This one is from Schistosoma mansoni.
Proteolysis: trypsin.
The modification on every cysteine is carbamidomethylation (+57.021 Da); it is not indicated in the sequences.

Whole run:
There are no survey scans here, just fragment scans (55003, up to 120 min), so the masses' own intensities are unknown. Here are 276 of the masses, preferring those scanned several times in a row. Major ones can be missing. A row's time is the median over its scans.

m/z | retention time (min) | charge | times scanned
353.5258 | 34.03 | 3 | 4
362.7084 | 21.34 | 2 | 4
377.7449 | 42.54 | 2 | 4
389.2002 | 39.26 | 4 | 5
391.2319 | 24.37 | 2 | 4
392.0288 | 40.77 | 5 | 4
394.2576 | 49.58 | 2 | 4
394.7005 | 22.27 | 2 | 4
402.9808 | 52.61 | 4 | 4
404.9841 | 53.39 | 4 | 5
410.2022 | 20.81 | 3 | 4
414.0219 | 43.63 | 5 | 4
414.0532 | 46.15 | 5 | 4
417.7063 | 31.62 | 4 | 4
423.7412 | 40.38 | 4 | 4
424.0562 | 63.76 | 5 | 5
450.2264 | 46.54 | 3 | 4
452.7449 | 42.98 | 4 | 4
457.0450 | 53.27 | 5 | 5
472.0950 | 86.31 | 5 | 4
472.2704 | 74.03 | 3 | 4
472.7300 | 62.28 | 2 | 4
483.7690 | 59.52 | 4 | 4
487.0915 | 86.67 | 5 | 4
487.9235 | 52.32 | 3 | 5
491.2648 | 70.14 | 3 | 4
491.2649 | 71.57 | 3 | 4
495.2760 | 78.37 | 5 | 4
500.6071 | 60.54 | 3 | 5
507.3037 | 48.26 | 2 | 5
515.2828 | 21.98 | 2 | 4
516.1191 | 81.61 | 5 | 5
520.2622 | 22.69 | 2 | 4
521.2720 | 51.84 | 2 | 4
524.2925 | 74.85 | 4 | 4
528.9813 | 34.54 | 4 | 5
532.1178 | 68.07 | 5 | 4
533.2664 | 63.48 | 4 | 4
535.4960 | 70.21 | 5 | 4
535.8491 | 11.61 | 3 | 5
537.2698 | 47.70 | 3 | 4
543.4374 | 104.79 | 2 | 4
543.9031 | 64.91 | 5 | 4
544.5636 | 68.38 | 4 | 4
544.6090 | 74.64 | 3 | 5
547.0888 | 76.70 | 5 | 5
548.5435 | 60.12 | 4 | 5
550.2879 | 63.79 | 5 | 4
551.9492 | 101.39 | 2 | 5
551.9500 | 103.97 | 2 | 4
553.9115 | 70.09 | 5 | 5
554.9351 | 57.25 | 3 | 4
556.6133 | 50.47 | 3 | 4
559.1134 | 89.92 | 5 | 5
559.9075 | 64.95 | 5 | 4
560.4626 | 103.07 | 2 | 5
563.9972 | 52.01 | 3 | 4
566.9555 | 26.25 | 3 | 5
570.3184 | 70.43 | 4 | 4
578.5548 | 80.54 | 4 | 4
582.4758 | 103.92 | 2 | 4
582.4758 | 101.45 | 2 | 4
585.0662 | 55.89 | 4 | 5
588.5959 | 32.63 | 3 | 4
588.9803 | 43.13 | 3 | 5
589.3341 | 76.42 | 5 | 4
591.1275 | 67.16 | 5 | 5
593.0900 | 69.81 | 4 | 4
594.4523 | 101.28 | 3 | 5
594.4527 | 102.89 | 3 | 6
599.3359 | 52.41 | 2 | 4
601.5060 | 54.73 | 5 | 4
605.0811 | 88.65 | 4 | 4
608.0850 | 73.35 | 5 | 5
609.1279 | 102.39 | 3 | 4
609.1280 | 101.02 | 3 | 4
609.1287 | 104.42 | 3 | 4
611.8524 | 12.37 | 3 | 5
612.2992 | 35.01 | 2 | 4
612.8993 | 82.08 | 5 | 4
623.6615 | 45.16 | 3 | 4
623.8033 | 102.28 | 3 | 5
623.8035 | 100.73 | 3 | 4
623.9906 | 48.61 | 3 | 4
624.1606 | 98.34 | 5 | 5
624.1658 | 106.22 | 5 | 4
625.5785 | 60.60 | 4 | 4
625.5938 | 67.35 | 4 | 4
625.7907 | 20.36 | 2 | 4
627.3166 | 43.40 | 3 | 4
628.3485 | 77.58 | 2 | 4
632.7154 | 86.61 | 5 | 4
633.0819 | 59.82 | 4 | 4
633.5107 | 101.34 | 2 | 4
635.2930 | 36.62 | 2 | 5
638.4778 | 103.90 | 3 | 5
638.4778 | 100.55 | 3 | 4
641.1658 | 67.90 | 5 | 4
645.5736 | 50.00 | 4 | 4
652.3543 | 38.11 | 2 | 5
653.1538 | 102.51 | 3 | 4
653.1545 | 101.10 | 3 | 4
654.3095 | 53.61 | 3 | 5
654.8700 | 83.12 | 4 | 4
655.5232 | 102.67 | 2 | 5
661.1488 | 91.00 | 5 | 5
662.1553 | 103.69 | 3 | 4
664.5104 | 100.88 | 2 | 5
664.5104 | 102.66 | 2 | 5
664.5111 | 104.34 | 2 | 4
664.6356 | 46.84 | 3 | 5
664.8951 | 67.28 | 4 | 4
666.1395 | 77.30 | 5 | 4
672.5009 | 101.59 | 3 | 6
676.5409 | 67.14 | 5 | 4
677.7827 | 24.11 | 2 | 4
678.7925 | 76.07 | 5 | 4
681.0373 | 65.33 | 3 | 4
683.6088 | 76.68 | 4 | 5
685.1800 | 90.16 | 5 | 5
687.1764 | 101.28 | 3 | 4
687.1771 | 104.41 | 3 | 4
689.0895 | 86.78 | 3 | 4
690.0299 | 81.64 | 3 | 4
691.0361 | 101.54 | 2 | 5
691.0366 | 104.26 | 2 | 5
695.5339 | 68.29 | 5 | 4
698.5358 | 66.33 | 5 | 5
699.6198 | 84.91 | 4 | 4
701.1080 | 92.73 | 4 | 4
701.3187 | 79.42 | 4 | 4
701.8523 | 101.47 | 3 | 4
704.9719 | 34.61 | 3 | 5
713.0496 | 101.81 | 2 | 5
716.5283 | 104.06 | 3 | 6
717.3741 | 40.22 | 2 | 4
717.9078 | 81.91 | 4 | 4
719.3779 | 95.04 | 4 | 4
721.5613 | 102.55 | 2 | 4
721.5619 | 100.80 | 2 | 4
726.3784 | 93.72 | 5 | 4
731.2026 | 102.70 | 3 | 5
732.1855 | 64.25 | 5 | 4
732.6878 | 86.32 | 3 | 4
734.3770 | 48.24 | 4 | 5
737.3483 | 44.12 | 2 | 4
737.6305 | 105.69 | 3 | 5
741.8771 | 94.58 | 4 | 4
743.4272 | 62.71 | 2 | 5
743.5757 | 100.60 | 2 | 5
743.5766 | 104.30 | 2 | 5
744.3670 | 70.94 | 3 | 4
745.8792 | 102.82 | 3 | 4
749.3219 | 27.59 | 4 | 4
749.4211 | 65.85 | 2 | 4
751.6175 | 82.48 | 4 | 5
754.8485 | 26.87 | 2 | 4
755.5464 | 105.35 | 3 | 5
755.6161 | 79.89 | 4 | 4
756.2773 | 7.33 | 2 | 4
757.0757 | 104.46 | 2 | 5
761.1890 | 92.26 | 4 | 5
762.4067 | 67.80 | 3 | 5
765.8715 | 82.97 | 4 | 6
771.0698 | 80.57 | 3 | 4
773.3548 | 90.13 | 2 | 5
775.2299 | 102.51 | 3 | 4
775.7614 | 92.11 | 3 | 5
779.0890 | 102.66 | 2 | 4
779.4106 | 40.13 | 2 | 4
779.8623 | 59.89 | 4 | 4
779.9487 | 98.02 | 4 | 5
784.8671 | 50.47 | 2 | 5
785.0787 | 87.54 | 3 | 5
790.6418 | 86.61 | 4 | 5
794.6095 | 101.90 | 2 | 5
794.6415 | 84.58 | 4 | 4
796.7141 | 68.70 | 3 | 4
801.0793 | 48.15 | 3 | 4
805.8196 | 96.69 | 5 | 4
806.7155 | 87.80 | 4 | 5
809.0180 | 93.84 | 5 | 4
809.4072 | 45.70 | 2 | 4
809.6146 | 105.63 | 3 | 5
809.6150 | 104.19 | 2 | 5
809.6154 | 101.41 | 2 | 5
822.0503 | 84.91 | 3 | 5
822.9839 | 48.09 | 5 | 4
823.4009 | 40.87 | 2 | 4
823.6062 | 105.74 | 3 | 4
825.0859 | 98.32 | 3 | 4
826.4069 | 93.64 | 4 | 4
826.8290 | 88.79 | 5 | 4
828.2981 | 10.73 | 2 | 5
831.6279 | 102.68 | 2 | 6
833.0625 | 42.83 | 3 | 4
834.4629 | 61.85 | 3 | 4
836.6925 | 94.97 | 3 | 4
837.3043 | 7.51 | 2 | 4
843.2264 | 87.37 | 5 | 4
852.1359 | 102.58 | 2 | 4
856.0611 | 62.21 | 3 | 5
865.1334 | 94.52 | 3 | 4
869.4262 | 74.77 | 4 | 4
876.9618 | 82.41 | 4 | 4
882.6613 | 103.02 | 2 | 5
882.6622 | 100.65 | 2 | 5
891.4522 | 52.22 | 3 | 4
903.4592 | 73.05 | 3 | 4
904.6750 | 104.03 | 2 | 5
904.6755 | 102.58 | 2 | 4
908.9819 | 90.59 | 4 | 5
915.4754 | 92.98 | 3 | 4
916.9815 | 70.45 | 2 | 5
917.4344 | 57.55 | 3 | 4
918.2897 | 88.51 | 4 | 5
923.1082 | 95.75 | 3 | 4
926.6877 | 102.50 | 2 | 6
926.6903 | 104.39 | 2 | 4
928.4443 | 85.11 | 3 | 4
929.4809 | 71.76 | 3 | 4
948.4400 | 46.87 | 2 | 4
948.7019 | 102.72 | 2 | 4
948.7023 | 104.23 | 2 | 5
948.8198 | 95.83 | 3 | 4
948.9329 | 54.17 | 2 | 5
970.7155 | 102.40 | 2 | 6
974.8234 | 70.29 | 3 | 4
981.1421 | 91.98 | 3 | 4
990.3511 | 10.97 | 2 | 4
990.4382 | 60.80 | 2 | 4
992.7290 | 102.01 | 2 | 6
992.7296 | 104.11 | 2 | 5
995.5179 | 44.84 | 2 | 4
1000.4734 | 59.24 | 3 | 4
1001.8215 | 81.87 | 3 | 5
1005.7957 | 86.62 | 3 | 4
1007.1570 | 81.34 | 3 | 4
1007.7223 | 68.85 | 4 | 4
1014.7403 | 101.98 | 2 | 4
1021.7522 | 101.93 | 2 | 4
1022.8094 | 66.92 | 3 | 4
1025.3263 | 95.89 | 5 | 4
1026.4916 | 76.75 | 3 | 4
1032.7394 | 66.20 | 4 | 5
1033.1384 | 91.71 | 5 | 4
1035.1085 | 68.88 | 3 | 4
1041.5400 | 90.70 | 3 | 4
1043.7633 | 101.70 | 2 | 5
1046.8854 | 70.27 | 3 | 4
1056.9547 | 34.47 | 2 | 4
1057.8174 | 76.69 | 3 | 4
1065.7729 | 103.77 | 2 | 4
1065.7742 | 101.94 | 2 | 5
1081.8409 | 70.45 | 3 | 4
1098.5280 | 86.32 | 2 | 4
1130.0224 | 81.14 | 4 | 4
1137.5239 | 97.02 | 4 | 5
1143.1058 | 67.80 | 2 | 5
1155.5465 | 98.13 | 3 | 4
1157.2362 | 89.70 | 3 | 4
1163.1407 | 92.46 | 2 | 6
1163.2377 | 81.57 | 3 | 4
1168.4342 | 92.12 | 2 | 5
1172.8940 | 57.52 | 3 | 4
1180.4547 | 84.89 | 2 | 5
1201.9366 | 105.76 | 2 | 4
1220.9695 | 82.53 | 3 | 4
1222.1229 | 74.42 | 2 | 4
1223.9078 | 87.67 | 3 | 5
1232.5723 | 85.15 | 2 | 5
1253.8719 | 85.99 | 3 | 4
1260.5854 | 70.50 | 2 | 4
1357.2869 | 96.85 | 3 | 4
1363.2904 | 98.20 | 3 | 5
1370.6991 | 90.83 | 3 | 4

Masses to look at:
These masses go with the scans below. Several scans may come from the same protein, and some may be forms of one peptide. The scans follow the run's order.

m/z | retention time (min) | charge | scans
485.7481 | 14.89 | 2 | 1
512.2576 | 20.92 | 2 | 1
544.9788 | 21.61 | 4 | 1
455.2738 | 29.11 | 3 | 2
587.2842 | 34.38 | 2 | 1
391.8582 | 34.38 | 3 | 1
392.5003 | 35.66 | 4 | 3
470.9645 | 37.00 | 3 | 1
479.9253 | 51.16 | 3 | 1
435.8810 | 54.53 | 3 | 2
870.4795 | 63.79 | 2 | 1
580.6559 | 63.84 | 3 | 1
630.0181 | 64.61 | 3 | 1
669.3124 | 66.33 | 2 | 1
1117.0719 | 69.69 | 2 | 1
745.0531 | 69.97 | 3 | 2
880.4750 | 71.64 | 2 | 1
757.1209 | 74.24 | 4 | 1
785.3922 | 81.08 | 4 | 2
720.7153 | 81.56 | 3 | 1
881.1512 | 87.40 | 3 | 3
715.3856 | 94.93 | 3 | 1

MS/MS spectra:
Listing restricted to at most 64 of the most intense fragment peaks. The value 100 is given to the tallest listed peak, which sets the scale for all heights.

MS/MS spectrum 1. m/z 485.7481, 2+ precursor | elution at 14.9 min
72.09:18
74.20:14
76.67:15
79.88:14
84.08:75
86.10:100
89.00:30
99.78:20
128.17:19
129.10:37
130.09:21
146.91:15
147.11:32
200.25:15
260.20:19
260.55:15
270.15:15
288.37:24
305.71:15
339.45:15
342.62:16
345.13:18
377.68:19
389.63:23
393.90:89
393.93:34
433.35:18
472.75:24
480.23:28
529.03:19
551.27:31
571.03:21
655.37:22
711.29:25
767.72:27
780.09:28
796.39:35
Sequence: RHADACLK (more likely than not, 75%)
Fragment ions: 84.08 is imm K-NH3, 86.10 is imm L/I, 129.10 is y1-H2O, 130.09 is y1-NH3, 147.11 is y1, 260.20 is y2, 480.23 is b4, 551.27 is b5, 711.29 is b6

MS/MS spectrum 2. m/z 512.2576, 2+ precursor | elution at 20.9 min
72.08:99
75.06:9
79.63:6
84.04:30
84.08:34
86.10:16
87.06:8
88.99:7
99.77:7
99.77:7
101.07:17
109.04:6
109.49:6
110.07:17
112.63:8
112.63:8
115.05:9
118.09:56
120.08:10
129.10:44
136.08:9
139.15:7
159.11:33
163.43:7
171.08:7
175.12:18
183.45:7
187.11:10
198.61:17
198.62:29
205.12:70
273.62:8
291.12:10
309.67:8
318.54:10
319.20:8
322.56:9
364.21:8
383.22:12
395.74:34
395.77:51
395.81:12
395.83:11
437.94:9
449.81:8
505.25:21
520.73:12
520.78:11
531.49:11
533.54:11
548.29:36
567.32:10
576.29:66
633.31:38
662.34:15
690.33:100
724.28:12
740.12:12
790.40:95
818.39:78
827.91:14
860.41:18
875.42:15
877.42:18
Sequence: RGQYAGGQSV isolated at M+1 (almost certain, 99%)
Fragment ions: 72.08 is imm V, 84.04 is imm Q-NH3, 101.07 is imm Q, 118.09 is y1, 136.08 is imm Y, 187.11 is y2-H2O, 205.12 is y2, 505.25 is b4, 548.29 is a5, 576.29 is b5, 633.31 is b6, 662.34 is a7, 690.33 is b7, 790.40 is a8, 818.39 is b8

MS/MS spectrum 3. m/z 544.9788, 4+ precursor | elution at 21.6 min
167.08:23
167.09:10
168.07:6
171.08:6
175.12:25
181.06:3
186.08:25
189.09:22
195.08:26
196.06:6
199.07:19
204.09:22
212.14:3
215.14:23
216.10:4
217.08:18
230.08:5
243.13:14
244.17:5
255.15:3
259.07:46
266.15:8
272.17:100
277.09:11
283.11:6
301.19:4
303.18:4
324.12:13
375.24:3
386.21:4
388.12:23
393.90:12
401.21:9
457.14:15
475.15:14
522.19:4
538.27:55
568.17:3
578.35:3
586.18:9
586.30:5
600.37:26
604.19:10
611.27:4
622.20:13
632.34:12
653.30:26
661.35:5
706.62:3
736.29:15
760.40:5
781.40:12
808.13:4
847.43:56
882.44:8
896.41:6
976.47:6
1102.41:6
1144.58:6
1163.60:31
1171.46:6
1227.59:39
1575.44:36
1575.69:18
Sequence: EM(+15.99)ESELSENDDTKDHEPR (almost certain, 99%)
Fragment ions: 175.12 is y1, 255.15 is y2-NH3, 259.07 is b2-H2O, 272.17 is y2, 277.09 is b2, 388.12 is b3-H2O, 401.21 is y3, 475.15 is b4-H2O, 538.27 is y4, 604.19 is b5-H2O, 622.20 is b5, 653.30 is y5, 781.40 is y6, 882.44 is y7

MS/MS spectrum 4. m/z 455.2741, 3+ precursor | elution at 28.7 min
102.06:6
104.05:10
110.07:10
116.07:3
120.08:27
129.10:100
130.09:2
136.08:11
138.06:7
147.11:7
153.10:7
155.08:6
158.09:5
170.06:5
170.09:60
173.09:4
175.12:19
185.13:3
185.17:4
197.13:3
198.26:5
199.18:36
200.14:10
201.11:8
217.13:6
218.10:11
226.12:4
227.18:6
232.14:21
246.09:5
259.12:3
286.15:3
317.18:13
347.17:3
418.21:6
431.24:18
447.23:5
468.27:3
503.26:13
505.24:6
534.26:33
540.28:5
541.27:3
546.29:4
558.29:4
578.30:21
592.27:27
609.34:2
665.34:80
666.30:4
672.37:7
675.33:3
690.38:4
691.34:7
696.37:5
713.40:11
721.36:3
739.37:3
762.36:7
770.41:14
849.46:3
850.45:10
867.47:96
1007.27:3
Sequence: LLAAKPGPIGQGNK (highly likely, 90%)
Fragment ions: 129.10 is y1-H2O, 130.09 is y1-NH3, 147.11 is y1, 199.18 is a2, 227.18 is b2, 503.26 is y5, 696.37 is y7-NH3, 713.40 is y7, 770.41 is y8, 867.47 is y9

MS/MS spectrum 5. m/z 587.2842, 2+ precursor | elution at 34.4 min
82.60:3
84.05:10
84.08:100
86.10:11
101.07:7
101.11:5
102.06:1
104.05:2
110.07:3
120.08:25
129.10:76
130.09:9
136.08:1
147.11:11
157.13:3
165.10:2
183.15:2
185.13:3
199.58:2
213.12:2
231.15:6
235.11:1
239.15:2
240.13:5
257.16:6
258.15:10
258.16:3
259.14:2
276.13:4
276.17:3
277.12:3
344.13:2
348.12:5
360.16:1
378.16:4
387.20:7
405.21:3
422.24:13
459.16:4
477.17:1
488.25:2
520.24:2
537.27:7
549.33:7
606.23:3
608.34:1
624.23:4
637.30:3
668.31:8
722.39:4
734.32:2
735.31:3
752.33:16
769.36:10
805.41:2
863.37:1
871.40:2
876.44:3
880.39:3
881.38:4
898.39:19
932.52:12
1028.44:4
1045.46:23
Sequence: KFETMDFQK (almost certain, 99%)
Fragment ions: 84.05 is imm E-H2O, 84.08 is imm K-NH3, 101.07 is imm Q, 101.11 is a1, 102.06 is imm E, 104.05 is imm M, 120.08 is imm F, 129.10 is y1-H2O, 130.09 is y1-NH3, 147.11 is y1, 257.16 is y2-H2O, 258.15 is y2-NH3, 258.16 is b2-H2O, 259.14 is b2-NH3, 276.17 is b2, 348.12 is internal TMD, 360.16 is internal FET-H2O, 378.16 is internal FET, 387.20 is b3-H2O, 405.21 is b3, 422.24 is y3, 477.17 is internal ETMD, 488.25 is b4-H2O, 520.24 is y4-NH3, 537.27 is y4, 637.30 is b5, 668.31 is y5, 734.32 is b6-H2O, 735.31 is b6-NH3, 752.33 is b6, 769.36 is y6, 880.39 is y7-H2O, 881.38 is b7-H2O, 898.39 is y7, 1028.44 is y8-NH3, 1045.46 is y8

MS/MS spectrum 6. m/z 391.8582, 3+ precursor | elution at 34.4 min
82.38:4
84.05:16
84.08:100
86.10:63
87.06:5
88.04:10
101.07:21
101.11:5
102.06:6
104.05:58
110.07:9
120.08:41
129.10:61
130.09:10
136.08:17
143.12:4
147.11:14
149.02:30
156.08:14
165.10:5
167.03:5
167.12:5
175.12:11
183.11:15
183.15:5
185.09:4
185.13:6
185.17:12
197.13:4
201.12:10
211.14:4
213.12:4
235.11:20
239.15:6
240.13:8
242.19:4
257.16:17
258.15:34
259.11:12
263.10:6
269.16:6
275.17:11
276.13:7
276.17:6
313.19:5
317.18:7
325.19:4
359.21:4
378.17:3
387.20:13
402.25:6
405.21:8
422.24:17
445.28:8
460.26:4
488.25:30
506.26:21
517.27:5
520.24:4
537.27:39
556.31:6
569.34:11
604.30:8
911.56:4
Same neutral mass as scan 5, in a different charge state and at about the same time. Shared peaks include that scan's b2, b3, y1, y3 and y4.
Sequence: KFETMDFQK (almost certain, 99%)
Fragment ions: 84.05 is imm E-H2O, 84.08 is imm K-NH3, 88.04 is imm D, 101.07 is imm Q, 101.11 is a1, 102.06 is imm E, 104.05 is imm M, 120.08 is imm F, 129.10 is y1-H2O, 130.09 is y1-NH3, 147.11 is y1, 257.16 is y2-H2O, 258.15 is y2-NH3, 275.17 is y2, 276.17 is b2, 378.17 is internal FET, 387.20 is b3-H2O, 405.21 is b3, 422.24 is y3, 488.25 is b4-H2O, 506.26 is b4, 520.24 is y4-NH3, 537.27 is y4

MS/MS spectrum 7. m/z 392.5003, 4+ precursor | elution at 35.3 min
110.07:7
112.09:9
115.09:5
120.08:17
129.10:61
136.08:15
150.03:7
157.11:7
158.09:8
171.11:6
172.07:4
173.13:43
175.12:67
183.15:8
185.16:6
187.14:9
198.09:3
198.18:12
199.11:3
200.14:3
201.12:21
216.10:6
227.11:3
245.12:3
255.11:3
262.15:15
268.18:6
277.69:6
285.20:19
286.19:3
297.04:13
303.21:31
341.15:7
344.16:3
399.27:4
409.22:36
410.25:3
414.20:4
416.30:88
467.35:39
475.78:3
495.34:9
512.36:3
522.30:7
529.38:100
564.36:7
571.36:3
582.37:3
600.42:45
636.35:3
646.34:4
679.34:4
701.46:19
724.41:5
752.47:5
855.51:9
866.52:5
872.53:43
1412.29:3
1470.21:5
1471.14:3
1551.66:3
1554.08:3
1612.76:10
Sequence: RKPISLGNTAILKR (almost certain, 99%)
Fragment ions: 112.09 is imm R-NH3, 157.11 is y1-H2O, 158.09 is y1-NH3, 171.11 is internal LG, 172.07 is internal GN, 173.13 is internal IS-CO, 175.12 is y1, 198.09 is internal NT-H2O, 200.14 is y3-NH3++, 201.12 is internal IS, 216.10 is internal NT, 268.18 is b2-NH3, 285.20 is b2, 286.19 is y2-NH3, 303.21 is y2, 344.16 is internal GNTA, 399.27 is y3-NH3, 416.30 is y3, 467.35 is a4, 495.34 is b4, 512.36 is y4-NH3, 529.38 is y4, 564.36 is b5-H2O, 582.37 is b5, 600.42 is y5, 701.46 is y6, 752.47 is b7, 855.51 is y8-NH3, 866.52 is b8, 872.53 is y8

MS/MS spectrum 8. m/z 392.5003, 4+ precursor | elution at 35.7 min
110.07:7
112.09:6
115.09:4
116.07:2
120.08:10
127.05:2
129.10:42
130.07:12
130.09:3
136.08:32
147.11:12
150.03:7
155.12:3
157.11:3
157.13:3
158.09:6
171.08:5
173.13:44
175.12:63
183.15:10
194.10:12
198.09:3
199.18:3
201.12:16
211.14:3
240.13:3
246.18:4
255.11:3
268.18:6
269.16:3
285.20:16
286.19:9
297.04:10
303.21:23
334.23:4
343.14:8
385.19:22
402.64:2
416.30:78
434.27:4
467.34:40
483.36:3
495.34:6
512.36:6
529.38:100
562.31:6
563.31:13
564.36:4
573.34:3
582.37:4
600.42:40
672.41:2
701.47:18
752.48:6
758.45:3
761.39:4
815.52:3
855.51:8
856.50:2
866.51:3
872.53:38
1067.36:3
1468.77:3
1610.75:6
The same precursor as scan 7 and at about the same time. Shared peaks include scan 7's b8, y1, y2, y3, y4, y5, y6 and y8.
Sequence: RKPISLGNTAILKR (almost certain, 99%)
Fragment ions: 112.09 is imm R-NH3, 157.11 is y1-H2O, 158.09 is y1-NH3, 173.13 is internal IS-CO, 175.12 is y1, 183.15 is internal PI-CO, 201.12 is internal IS, 211.14 is internal PI, 268.18 is b2-NH3, 285.20 is b2, 286.19 is y2-NH3, 303.21 is y2, 416.30 is y3, 467.34 is a4, 495.34 is b4, 512.36 is y4-NH3, 529.38 is y4, 564.36 is b5-H2O, 582.37 is b5, 600.42 is y5, 701.47 is y6, 752.48 is b7, 815.52 is y7, 855.51 is y8-NH3, 866.51 is b8, 872.53 is y8

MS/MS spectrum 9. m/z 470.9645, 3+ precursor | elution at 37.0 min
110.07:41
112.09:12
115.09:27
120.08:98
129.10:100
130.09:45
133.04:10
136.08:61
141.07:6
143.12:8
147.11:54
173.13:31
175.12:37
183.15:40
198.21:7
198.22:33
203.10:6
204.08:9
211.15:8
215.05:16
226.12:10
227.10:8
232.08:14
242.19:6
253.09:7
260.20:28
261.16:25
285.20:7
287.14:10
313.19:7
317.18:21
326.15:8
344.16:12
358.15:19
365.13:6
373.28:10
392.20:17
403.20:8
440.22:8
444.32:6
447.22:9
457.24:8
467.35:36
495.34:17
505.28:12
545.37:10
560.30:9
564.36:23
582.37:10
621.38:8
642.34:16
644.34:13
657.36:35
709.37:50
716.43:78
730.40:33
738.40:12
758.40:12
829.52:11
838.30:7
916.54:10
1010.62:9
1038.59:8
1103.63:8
Relative to scan 7, the neutral mass is about 156.10 Da lighter. Recurring here: scan 7's b2, b4 and b5. Shifted by that mass: that scan's y2 to 147.11 (y1 here), y3 to 260.20 (y2 here), y4 to 373.28 (y3 here), y5 to 444.32 (y4 here), y6 to 545.37 (y5 here).
Sequence: RKPISLGNTAILK (almost certain, 99%)
Fragment ions: 112.09 is imm R-NH3, 129.10 is y1-H2O, 130.09 is y1-NH3, 147.11 is y1, 242.19 is y2-H2O, 260.20 is y2, 285.20 is b2, 287.14 is internal NTA, 344.16 is internal GNTA, 373.28 is y3, 444.32 is y4, 467.35 is a4, 495.34 is b4, 545.37 is y5, 564.36 is b5-H2O, 582.37 is b5, 716.43 is y7, 829.52 is y8, 916.54 is y9

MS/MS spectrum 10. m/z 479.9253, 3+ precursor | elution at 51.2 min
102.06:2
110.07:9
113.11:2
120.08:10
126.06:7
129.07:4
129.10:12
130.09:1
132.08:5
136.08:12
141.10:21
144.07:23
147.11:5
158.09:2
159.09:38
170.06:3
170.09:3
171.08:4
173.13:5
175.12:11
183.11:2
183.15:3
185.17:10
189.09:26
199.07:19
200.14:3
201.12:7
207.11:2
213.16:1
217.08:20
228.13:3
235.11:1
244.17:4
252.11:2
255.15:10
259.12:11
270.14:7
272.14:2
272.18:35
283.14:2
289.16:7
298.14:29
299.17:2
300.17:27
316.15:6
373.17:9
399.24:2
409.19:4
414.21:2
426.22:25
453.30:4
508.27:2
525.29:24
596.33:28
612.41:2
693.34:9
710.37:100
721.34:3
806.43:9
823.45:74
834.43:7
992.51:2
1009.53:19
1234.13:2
Sequence: DTVLWLNAVHNR (almost certain, 99%)
Fragment ions: 110.07 is imm H, 158.09 is y1-NH3, 159.09 is imm W, 173.13 is internal TV-CO, 175.12 is y1, 183.11 is internal TV-H2O, 185.17 is internal VL-CO, 189.09 is a2, 199.07 is b2-H2O, 201.12 is internal TV, 213.16 is internal VL, 217.08 is b2, 228.13 is internal LN, 252.11 is internal HN, 272.14 is y2-NH3, 272.18 is internal LW-CO, 289.16 is y2, 298.14 is b3-H2O, 299.17 is internal LNA, 300.17 is internal LW, 316.15 is b3, 399.24 is internal VLW, 409.19 is y3-NH3, 414.21 is internal WLN, 426.22 is y3, 508.27 is y4-NH3, 525.29 is y4, 596.33 is y5, 693.34 is y6-NH3, 710.37 is y6, 806.43 is y7-NH3, 823.45 is y7, 992.51 is y8-NH3, 1009.53 is y8

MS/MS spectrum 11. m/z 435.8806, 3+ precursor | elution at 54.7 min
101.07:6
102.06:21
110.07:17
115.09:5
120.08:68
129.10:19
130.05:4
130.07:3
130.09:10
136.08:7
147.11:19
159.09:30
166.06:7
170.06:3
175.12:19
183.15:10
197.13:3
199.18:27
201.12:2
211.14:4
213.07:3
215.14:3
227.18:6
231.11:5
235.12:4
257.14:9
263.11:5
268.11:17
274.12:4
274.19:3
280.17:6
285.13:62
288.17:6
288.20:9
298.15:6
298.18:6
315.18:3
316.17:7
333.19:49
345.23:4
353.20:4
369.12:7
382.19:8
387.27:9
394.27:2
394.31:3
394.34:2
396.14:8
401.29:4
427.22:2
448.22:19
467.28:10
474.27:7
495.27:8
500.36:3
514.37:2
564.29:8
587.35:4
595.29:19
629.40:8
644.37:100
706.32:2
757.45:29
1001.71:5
Sequence: FHPLSEFDWK (almost certain, 99%)
Fragment ions: 102.06 is imm E, 110.07 is imm H, 120.08 is imm F, 129.10 is y1-H2O, 130.09 is y1-NH3, 147.11 is y1, 159.09 is imm W, 183.15 is internal PL-CO, 201.12 is internal LS, 211.14 is internal PL, 235.12 is internal HP, 257.14 is a2, 280.17 is internal PLS-H2O, 285.13 is b2, 298.18 is internal PLS, 315.18 is y2-H2O, 316.17 is y2-NH3, 333.19 is y2, 382.19 is b3, 427.22 is internal PLSE, 448.22 is y3, 467.28 is a4, 495.27 is b4, 564.29 is b5-H2O, 595.29 is y4, 706.32 is y5-H2O

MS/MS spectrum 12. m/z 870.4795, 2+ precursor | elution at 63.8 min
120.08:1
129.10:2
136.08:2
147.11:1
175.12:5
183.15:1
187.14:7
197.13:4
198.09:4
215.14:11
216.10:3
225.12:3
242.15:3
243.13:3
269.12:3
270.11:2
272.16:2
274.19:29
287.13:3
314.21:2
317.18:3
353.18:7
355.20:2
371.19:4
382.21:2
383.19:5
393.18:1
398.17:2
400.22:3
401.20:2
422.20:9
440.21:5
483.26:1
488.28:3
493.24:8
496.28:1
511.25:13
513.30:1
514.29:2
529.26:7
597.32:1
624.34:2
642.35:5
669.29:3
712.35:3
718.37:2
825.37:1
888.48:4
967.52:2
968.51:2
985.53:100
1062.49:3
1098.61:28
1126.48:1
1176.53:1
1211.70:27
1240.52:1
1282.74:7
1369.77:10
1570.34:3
Sequence: EIQSAIIPGLTEVDVR (almost certain, 99%)
Fragment ions: 175.12 is y1, 198.09 is internal QS-H2O, 215.14 is a2, 216.10 is internal QS, 225.12 is b2-H2O, 242.15 is internal IQ, 243.13 is b2, 269.12 is internal QSA-H2O, 272.16 is internal SAI, 274.19 is y2, 287.13 is internal QSA, 353.18 is b3-H2O, 371.19 is b3, 400.22 is internal IQSA, 401.20 is internal GLTE, 440.21 is b4-H2O, 488.28 is y4, 511.25 is b5-H2O, 529.26 is b5, 597.32 is internal PGLTEV, 624.34 is b6-H2O, 642.35 is b6, 718.37 is y6, 888.48 is y8, 967.52 is y9-H2O, 968.51 is y9-NH3, 985.53 is y9, 1098.61 is y10, 1211.70 is y11, 1282.74 is y12, 1369.77 is y13

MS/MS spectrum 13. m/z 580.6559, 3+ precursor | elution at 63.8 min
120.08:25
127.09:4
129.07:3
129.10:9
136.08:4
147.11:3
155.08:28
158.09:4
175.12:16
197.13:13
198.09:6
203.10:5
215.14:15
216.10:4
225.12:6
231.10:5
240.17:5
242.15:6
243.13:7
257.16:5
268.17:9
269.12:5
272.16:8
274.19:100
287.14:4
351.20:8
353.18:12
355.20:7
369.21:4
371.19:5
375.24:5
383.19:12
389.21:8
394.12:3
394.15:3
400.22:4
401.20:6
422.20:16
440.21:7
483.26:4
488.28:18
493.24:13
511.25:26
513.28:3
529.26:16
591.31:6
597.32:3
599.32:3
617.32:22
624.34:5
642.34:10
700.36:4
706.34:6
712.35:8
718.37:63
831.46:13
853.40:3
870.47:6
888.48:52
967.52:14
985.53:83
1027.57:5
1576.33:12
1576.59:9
Same neutral mass as scan 12, at another charge and at about the same time. Recurring here: that scan's b5, b6, y1, y2, y4, y6, y8 and y9.
Sequence: EIQSAIIPGLTEVDVR (almost certain, 99%)
Fragment ions: 127.09 is internal PG-CO, 155.08 is internal PG, 158.09 is y1-NH3, 175.12 is y1, 198.09 is internal QS-H2O, 203.10 is internal TE-CO, 215.14 is a2, 216.10 is internal QS, 225.12 is b2-H2O, 231.10 is internal TE, 242.15 is internal IQ, 243.13 is b2, 257.16 is y2-NH3, 268.17 is internal IPG, 269.12 is internal QSA-H2O, 272.16 is internal SAI, 274.19 is y2, 287.14 is internal QSA, 353.18 is b3-H2O, 369.21 is internal PGLT, 371.19 is b3, 389.21 is y3, 400.22 is internal IQSA, 401.20 is internal GLTE, 440.21 is b4-H2O, 488.28 is y4, 511.25 is b5-H2O, 529.26 is b5, 597.32 is internal PGLTEV, 599.32 is y5-H2O, 617.32 is y5, 624.34 is b6-H2O, 642.34 is b6, 700.36 is y6-H2O, 718.37 is y6, 831.46 is y7, 870.47 is y8-H2O, 888.48 is y8, 967.52 is y9-H2O, 985.53 is y9

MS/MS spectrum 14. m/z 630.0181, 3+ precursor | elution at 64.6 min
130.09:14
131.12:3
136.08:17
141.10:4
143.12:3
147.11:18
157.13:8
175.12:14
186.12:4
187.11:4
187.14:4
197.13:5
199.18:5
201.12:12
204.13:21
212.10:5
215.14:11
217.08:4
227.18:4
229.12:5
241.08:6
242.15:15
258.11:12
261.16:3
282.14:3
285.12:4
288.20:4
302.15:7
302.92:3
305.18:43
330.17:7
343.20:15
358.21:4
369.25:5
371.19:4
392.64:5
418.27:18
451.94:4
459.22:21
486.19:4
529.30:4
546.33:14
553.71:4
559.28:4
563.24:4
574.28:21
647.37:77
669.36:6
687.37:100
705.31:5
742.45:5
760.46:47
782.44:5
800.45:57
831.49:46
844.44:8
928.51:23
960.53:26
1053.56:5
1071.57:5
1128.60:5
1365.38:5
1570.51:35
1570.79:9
Sequence: KTQSELLQEALTQITGK (almost certain, 99%)
Fragment ions: 130.09 is y1-NH3, 147.11 is y1, 186.12 is y2-H2O, 187.11 is y2-NH3, 187.14 is internal LT-CO, 197.13 is internal LT-H2O, 199.18 is internal LL-CO, 201.12 is y4-NH3++, 204.13 is y2, 215.14 is internal LT, 217.08 is internal SE, 227.18 is internal LL, 242.15 is internal LQ, 258.11 is internal QE, 305.18 is y3, 330.17 is internal SEL, 343.20 is internal LTQ, 358.21 is b3, 371.19 is internal LQE, 418.27 is y4, 529.30 is y5-NH3, 546.33 is y5, 574.28 is b5, 647.37 is y6, 669.36 is b6-H2O, 687.37 is b6, 742.45 is y7-H2O, 760.46 is y7, 782.44 is b7-H2O, 800.45 is b7, 831.49 is y8, 928.51 is b8, 960.53 is y9, 1071.57 is y10-NH3, 1128.60 is b10

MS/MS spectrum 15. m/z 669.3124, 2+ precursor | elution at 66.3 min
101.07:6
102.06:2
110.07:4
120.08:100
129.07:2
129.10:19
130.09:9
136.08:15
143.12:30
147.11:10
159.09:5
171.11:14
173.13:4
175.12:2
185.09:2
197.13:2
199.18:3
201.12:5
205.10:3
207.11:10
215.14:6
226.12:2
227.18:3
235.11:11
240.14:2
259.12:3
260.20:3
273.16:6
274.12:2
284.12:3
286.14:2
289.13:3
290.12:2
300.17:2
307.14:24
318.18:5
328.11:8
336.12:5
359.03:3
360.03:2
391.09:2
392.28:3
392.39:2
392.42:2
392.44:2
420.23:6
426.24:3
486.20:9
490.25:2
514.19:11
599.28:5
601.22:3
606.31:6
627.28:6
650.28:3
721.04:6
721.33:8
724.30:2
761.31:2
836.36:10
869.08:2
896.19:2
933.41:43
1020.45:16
Sequence: GLFSPDDWICK (almost certain, 99%)
Fragment ions: 120.08 is imm F, 129.10 is y1-H2O, 130.09 is y1-NH3, 143.12 is a2, 147.11 is y1, 159.09 is imm W, 171.11 is b2, 185.09 is internal SP, 207.11 is internal FS-CO, 235.11 is internal FS, 274.12 is internal IC, 289.13 is y2-H2O, 290.12 is y2-NH3, 300.17 is b3-H2O, 307.14 is y2, 318.18 is b3, 328.11 is internal PDD, 420.23 is y3, 514.19 is internal PDDW, 599.28 is b6-H2O, 606.31 is y4, 627.28 is internal PDDWI, 721.33 is y5, 836.36 is y6, 933.41 is y7, 1020.45 is y8

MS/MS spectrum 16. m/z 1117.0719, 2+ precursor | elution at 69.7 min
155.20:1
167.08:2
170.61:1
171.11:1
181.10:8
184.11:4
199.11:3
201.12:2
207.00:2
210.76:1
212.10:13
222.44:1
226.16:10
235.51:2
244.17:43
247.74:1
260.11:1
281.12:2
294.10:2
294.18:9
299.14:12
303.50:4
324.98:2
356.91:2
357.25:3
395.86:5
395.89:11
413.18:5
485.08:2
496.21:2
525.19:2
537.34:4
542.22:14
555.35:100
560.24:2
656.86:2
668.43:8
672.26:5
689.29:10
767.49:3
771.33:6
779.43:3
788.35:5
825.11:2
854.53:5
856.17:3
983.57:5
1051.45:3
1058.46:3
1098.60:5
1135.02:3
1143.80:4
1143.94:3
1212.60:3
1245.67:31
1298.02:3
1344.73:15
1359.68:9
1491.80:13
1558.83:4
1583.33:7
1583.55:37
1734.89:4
Sequence: VTPNSNEFVFDESVIPTLPK (almost certain, 99%)
Fragment ions: 171.11 is internal TP-CO, 181.10 is internal TP-H2O, 184.11 is internal PN-CO, 199.11 is internal TP, 201.12 is b2, 212.10 is internal PN, 226.16 is y2-H2O, 244.17 is y2, 281.12 is internal PNS-H2O, 299.14 is internal PNS, 357.25 is y3, 413.18 is internal PNSN, 537.34 is y5-H2O, 542.22 is internal PNSNE, 555.35 is y5, 668.43 is y6, 689.29 is internal PNSNEF, 854.53 is y8, 983.57 is y9, 1098.60 is y10, 1245.67 is y11, 1344.73 is y12, 1491.80 is y13, 1734.89 is y15

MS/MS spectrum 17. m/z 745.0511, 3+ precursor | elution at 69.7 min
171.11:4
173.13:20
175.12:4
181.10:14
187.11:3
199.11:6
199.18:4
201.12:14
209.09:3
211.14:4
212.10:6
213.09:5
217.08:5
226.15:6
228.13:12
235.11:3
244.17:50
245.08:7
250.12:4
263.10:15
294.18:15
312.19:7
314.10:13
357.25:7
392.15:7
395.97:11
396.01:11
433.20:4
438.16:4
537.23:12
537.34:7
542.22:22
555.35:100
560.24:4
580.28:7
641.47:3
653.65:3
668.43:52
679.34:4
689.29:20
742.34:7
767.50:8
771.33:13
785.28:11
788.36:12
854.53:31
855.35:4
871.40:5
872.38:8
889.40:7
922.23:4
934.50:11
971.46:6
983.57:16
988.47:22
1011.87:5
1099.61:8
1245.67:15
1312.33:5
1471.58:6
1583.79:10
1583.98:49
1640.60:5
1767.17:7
The same neutral mass as scan 16, at another charge and at about the same time. Shared peaks include scan 16's b2, y2, y3, y5, y6, y8, y9 and y11.
Sequence: VTPNSNEFVFDESVIPTLPK (almost certain, 99%)
Fragment ions: 171.11 is internal TP-CO, 173.13 is a2, 181.10 is internal TP-H2O, 187.11 is internal SV, 199.11 is internal TP, 201.12 is b2, 211.14 is internal IP, 212.10 is internal PN, 217.08 is internal ES, 226.15 is y2-H2O, 235.11 is internal FD-CO, 244.17 is y2, 245.08 is internal DE, 263.10 is internal FD, 294.18 is internal IPT-H2O, 312.19 is internal IPT, 357.25 is y3, 392.15 is internal FDE, 537.34 is y5-H2O, 542.22 is internal PNSNE, 555.35 is y5, 668.43 is y6, 689.29 is internal PNSNEF, 742.34 is b7, 767.50 is y7, 854.53 is y8, 871.40 is b8-H2O, 872.38 is b8-NH3, 889.40 is b8, 983.57 is y9, 988.47 is b9, 1245.67 is y11

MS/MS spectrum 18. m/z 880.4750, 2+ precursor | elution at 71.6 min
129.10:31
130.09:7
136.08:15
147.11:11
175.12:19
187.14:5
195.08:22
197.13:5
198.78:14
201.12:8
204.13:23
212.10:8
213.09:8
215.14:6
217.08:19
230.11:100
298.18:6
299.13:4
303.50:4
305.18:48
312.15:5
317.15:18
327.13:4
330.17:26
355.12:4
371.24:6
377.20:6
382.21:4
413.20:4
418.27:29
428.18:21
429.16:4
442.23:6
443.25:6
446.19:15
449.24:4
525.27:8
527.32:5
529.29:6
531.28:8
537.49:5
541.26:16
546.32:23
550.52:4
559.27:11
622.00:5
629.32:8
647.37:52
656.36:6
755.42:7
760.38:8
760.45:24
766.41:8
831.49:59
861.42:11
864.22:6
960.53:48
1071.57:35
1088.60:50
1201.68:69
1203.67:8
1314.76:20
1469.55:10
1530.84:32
Relative to scan 14, this peptide measures about 128.10 Da lighter. Recurring here: scan 14's y2, y3, y4, y5, y6, y7, y8 and y9. Moved by the same mass: scan 14's b3 to 230.11 (b2 here), b5 to 446.19 (b4 here), b6 to 559.27 (b5 here).
Sequence: TQSELLQEALTQITGK (almost certain, 99%)
Fragment ions: 129.10 is y1-H2O, 130.09 is y1-NH3, 147.11 is y1, 187.14 is internal LT-CO, 197.13 is internal LT-H2O, 204.13 is y2, 212.10 is b2-H2O, 213.09 is b2-NH3, 215.14 is internal LT, 217.08 is internal SE, 230.11 is b2, 299.13 is b3-H2O, 305.18 is y3, 312.15 is internal SEL-H2O, 317.15 is b3, 330.17 is internal SEL, 418.27 is y4, 428.18 is b4-H2O, 429.16 is b4-NH3, 442.23 is internal LQEA, 443.25 is internal SELL, 446.19 is b4, 529.29 is y5-NH3, 531.28 is a5, 541.26 is b5-H2O, 546.32 is y5, 559.27 is b5, 647.37 is y6, 760.45 is y7, 831.49 is y8, 960.53 is y9, 1071.57 is y10-NH3, 1088.60 is y10, 1201.68 is y11, 1314.76 is y12, 1530.84 is y14

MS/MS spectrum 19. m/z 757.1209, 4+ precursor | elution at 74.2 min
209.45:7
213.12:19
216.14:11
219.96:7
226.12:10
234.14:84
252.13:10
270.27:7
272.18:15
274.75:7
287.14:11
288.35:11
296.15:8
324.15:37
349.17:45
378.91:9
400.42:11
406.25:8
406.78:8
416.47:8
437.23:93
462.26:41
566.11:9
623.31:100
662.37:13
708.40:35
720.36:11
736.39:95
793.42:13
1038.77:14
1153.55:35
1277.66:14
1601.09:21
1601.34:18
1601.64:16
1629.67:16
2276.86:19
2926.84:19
Sequence: LWHWIPATGQTVDETHSCIMSIIDSK (highly likely, 90%)
Fragment ions: 216.14 is y2-H2O, 234.14 is y2, 272.18 is a2, 287.14 is internal TGQ, 296.15 is internal WH-CO, 324.15 is internal WH, 349.17 is y3, 437.23 is b3, 462.26 is y4, 623.31 is b4, 662.37 is y6, 708.40 is a5, 736.39 is b5, 793.42 is y7, 1153.55 is y10

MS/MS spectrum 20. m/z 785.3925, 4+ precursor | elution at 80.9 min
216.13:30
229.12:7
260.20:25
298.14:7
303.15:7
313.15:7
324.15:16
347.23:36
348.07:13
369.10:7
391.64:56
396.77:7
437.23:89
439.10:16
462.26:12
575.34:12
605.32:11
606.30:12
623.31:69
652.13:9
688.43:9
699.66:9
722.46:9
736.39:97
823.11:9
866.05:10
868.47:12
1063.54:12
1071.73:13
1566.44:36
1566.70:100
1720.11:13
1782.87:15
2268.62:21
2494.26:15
Relative to scan 19, the neutral mass is about 113.09 Da heavier. Recurring here: that scan's b3, b4 and b5. Shifted by that mass: that scan's y2 to 347.23 (y3 here), y3 to 462.26 (y4 here), y4 to 575.34 (y5 here).
Sequence: LWHWIPATGQTVDETHSCIMSIIDSKL (highly likely, 90%)
Fragment ions: 216.13 is internal SK, 229.12 is internal ID, 260.20 is y2, 324.15 is internal WH, 347.23 is y3, 437.23 is b3, 462.26 is y4, 575.34 is y5, 623.31 is b4, 688.43 is y6, 736.39 is b5

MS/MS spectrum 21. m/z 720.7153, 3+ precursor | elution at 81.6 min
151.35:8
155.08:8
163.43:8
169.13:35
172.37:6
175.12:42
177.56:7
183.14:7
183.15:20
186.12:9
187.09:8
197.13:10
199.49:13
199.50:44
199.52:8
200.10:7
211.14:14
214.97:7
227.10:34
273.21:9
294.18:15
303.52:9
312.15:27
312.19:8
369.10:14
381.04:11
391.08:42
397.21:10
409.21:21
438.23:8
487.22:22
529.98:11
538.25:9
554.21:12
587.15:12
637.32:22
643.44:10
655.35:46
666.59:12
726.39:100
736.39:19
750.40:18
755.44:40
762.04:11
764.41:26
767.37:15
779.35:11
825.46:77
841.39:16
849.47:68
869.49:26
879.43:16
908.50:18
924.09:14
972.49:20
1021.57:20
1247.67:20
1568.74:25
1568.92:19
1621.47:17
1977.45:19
Sequence: LPPVDEVVPEIM(+15.99)VAYFGLR (highly likely, 90%)
Fragment ions: 175.12 is y1, 183.15 is a2, 211.14 is b2, 294.18 is internal PPV, 312.15 is internal PVD, 409.21 is internal PPVD, 487.22 is internal PEIM(+15.99), 538.25 is internal PPVDE, 637.32 is internal PPVDEV, 655.35 is y5, 726.39 is y6, 750.40 is b7, 825.46 is y7, 849.47 is b8, 908.50 is y8-CH4SO, 972.49 is y8, 1247.67 is y11-CH4SO

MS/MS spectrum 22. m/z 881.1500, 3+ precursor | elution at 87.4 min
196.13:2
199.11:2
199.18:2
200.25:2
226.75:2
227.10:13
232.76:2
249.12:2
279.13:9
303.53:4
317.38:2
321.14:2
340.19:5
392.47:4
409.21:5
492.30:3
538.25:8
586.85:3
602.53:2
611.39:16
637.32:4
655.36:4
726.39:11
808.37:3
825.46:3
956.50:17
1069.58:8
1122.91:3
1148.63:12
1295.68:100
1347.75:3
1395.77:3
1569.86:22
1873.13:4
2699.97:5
Against scan 21, the neutral mass is about 481.30 Da heavier. Shared peaks include scan 21's y5, y6 and y7.
Sequence: AALNKLPPVDEVVPEIMVAYFGLR (highly likely, 90%)
Fragment ions: 199.11 is internal PE-CO, 227.10 is internal PE, 340.19 is internal PEI, 409.21 is internal PPVD, 492.30 is y4, 538.25 is internal PPVDE, 611.39 is b6, 637.32 is internal PPVDEV, 655.36 is y5, 726.39 is y6, 825.46 is y7, 956.50 is y8, 1069.58 is y9, 1148.63 is b11, 1295.68 is y11

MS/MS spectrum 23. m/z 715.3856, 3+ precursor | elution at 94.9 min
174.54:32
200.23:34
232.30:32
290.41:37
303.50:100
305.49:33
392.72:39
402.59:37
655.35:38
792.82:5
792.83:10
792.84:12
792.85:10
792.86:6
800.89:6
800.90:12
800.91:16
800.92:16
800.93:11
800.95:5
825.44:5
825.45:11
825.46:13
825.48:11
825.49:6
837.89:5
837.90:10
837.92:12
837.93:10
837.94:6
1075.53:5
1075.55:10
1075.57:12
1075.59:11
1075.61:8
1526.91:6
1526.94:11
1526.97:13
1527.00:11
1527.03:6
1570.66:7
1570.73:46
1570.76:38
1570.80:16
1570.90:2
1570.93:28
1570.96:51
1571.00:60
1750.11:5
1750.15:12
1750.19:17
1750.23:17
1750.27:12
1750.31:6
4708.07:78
Sequence: LPPVDEVVPEIMVAYFGLR (about even, 60%)
Fragment ions: 655.35 is y5, 825.46 is y7, 1075.57 is b10

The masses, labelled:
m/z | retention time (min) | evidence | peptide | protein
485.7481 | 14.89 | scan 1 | RHADACLK (uncertain) | ATP synthase subunit d, mitochondrial (G4LYX7), if the peptide is right
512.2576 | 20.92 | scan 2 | RGQYAGGQSV isolated at M+1 | Sulfhydryl oxidase (A0A5K4FC78)
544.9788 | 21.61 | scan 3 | EM(+15.99)ESELSENDDTKDHEPR | dTMP kinase (C4PXA6)
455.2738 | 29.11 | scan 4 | LLAAKPGPIGQGNK | Coiled-coil domain-containing protein 72 homolog (A0A5K4FDR8)
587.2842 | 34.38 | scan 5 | KFETMDFQK | dTMP kinase (C4PXA6)
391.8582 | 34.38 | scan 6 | KFETMDFQK | dTMP kinase (C4PXA6)
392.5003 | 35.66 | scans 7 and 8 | RKPISLGNTAILKR | ATP synthase subunit d, mitochondrial (G4LYX7)
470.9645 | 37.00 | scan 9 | RKPISLGNTAILK | ATP synthase subunit d, mitochondrial (G4LYX7)
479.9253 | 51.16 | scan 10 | DTVLWLNAVHNR | Sulfhydryl oxidase (A0A5K4FC78)
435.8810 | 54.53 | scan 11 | FHPLSEFDWK | dTMP kinase (C4PXA6)
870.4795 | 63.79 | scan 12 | EIQSAIIPGLTEVDVR | Sulfhydryl oxidase (A0A5K4FC78)
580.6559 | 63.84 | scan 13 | EIQSAIIPGLTEVDVR | Sulfhydryl oxidase (A0A5K4FC78)
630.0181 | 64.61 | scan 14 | KTQSELLQEALTQITGK | dTMP kinase (C4PXA6)
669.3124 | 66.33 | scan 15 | GLFSPDDWICK | Zinc finger Ran-binding domain-containing protein 2 (G4M1D1)
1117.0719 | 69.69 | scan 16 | VTPNSNEFVFDESVIPTLPK | Sulfhydryl oxidase (A0A5K4FC78)
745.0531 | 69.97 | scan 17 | VTPNSNEFVFDESVIPTLPK | Sulfhydryl oxidase (A0A5K4FC78)
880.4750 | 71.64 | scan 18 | TQSELLQEALTQITGK | dTMP kinase (C4PXA6)
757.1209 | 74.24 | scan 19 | LWHWIPATGQTVDETHSCIMSIIDSK | dTMP kinase (C4PXA6)
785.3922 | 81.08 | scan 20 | LWHWIPATGQTVDETHSCIMSIIDSKL | dTMP kinase (C4PXA6)
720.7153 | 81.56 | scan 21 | LPPVDEVVPEIM(+15.99)VAYFGLR | ATP synthase subunit d, mitochondrial (G4LYX7)
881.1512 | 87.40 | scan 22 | AALNKLPPVDEVVPEIMVAYFGLR | ATP synthase subunit d, mitochondrial (G4LYX7)
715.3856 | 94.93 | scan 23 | LPPVDEVVPEIMVAYFGLR (uncertain) | ATP synthase subunit d, mitochondrial (G4LYX7), if the peptide is right

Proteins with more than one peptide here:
- Scans 2, 10, 12, 13, 16 and 17: 4 peptides of Sulfhydryl oxidase (A0A5K4FC78). These scans cover residues 183-198, 420-439, 446-457 and 581-590 of its 590 residues.
- Scans 3, 5, 6, 11, 14, 18, 19 and 20: 7 peptides of dTMP kinase (C4PXA6). These scans cover residues 22-38, 113-122, 158-166 and 178-222 of its 222 residues.
- Scans 7, 8, 9, 21 and 22: 4 peptides of ATP synthase subunit d, mitochondrial (G4LYX7). These scans cover residues 122-145 and 153-166 of its 176 residues. Scans 1 and 23 may belong here too.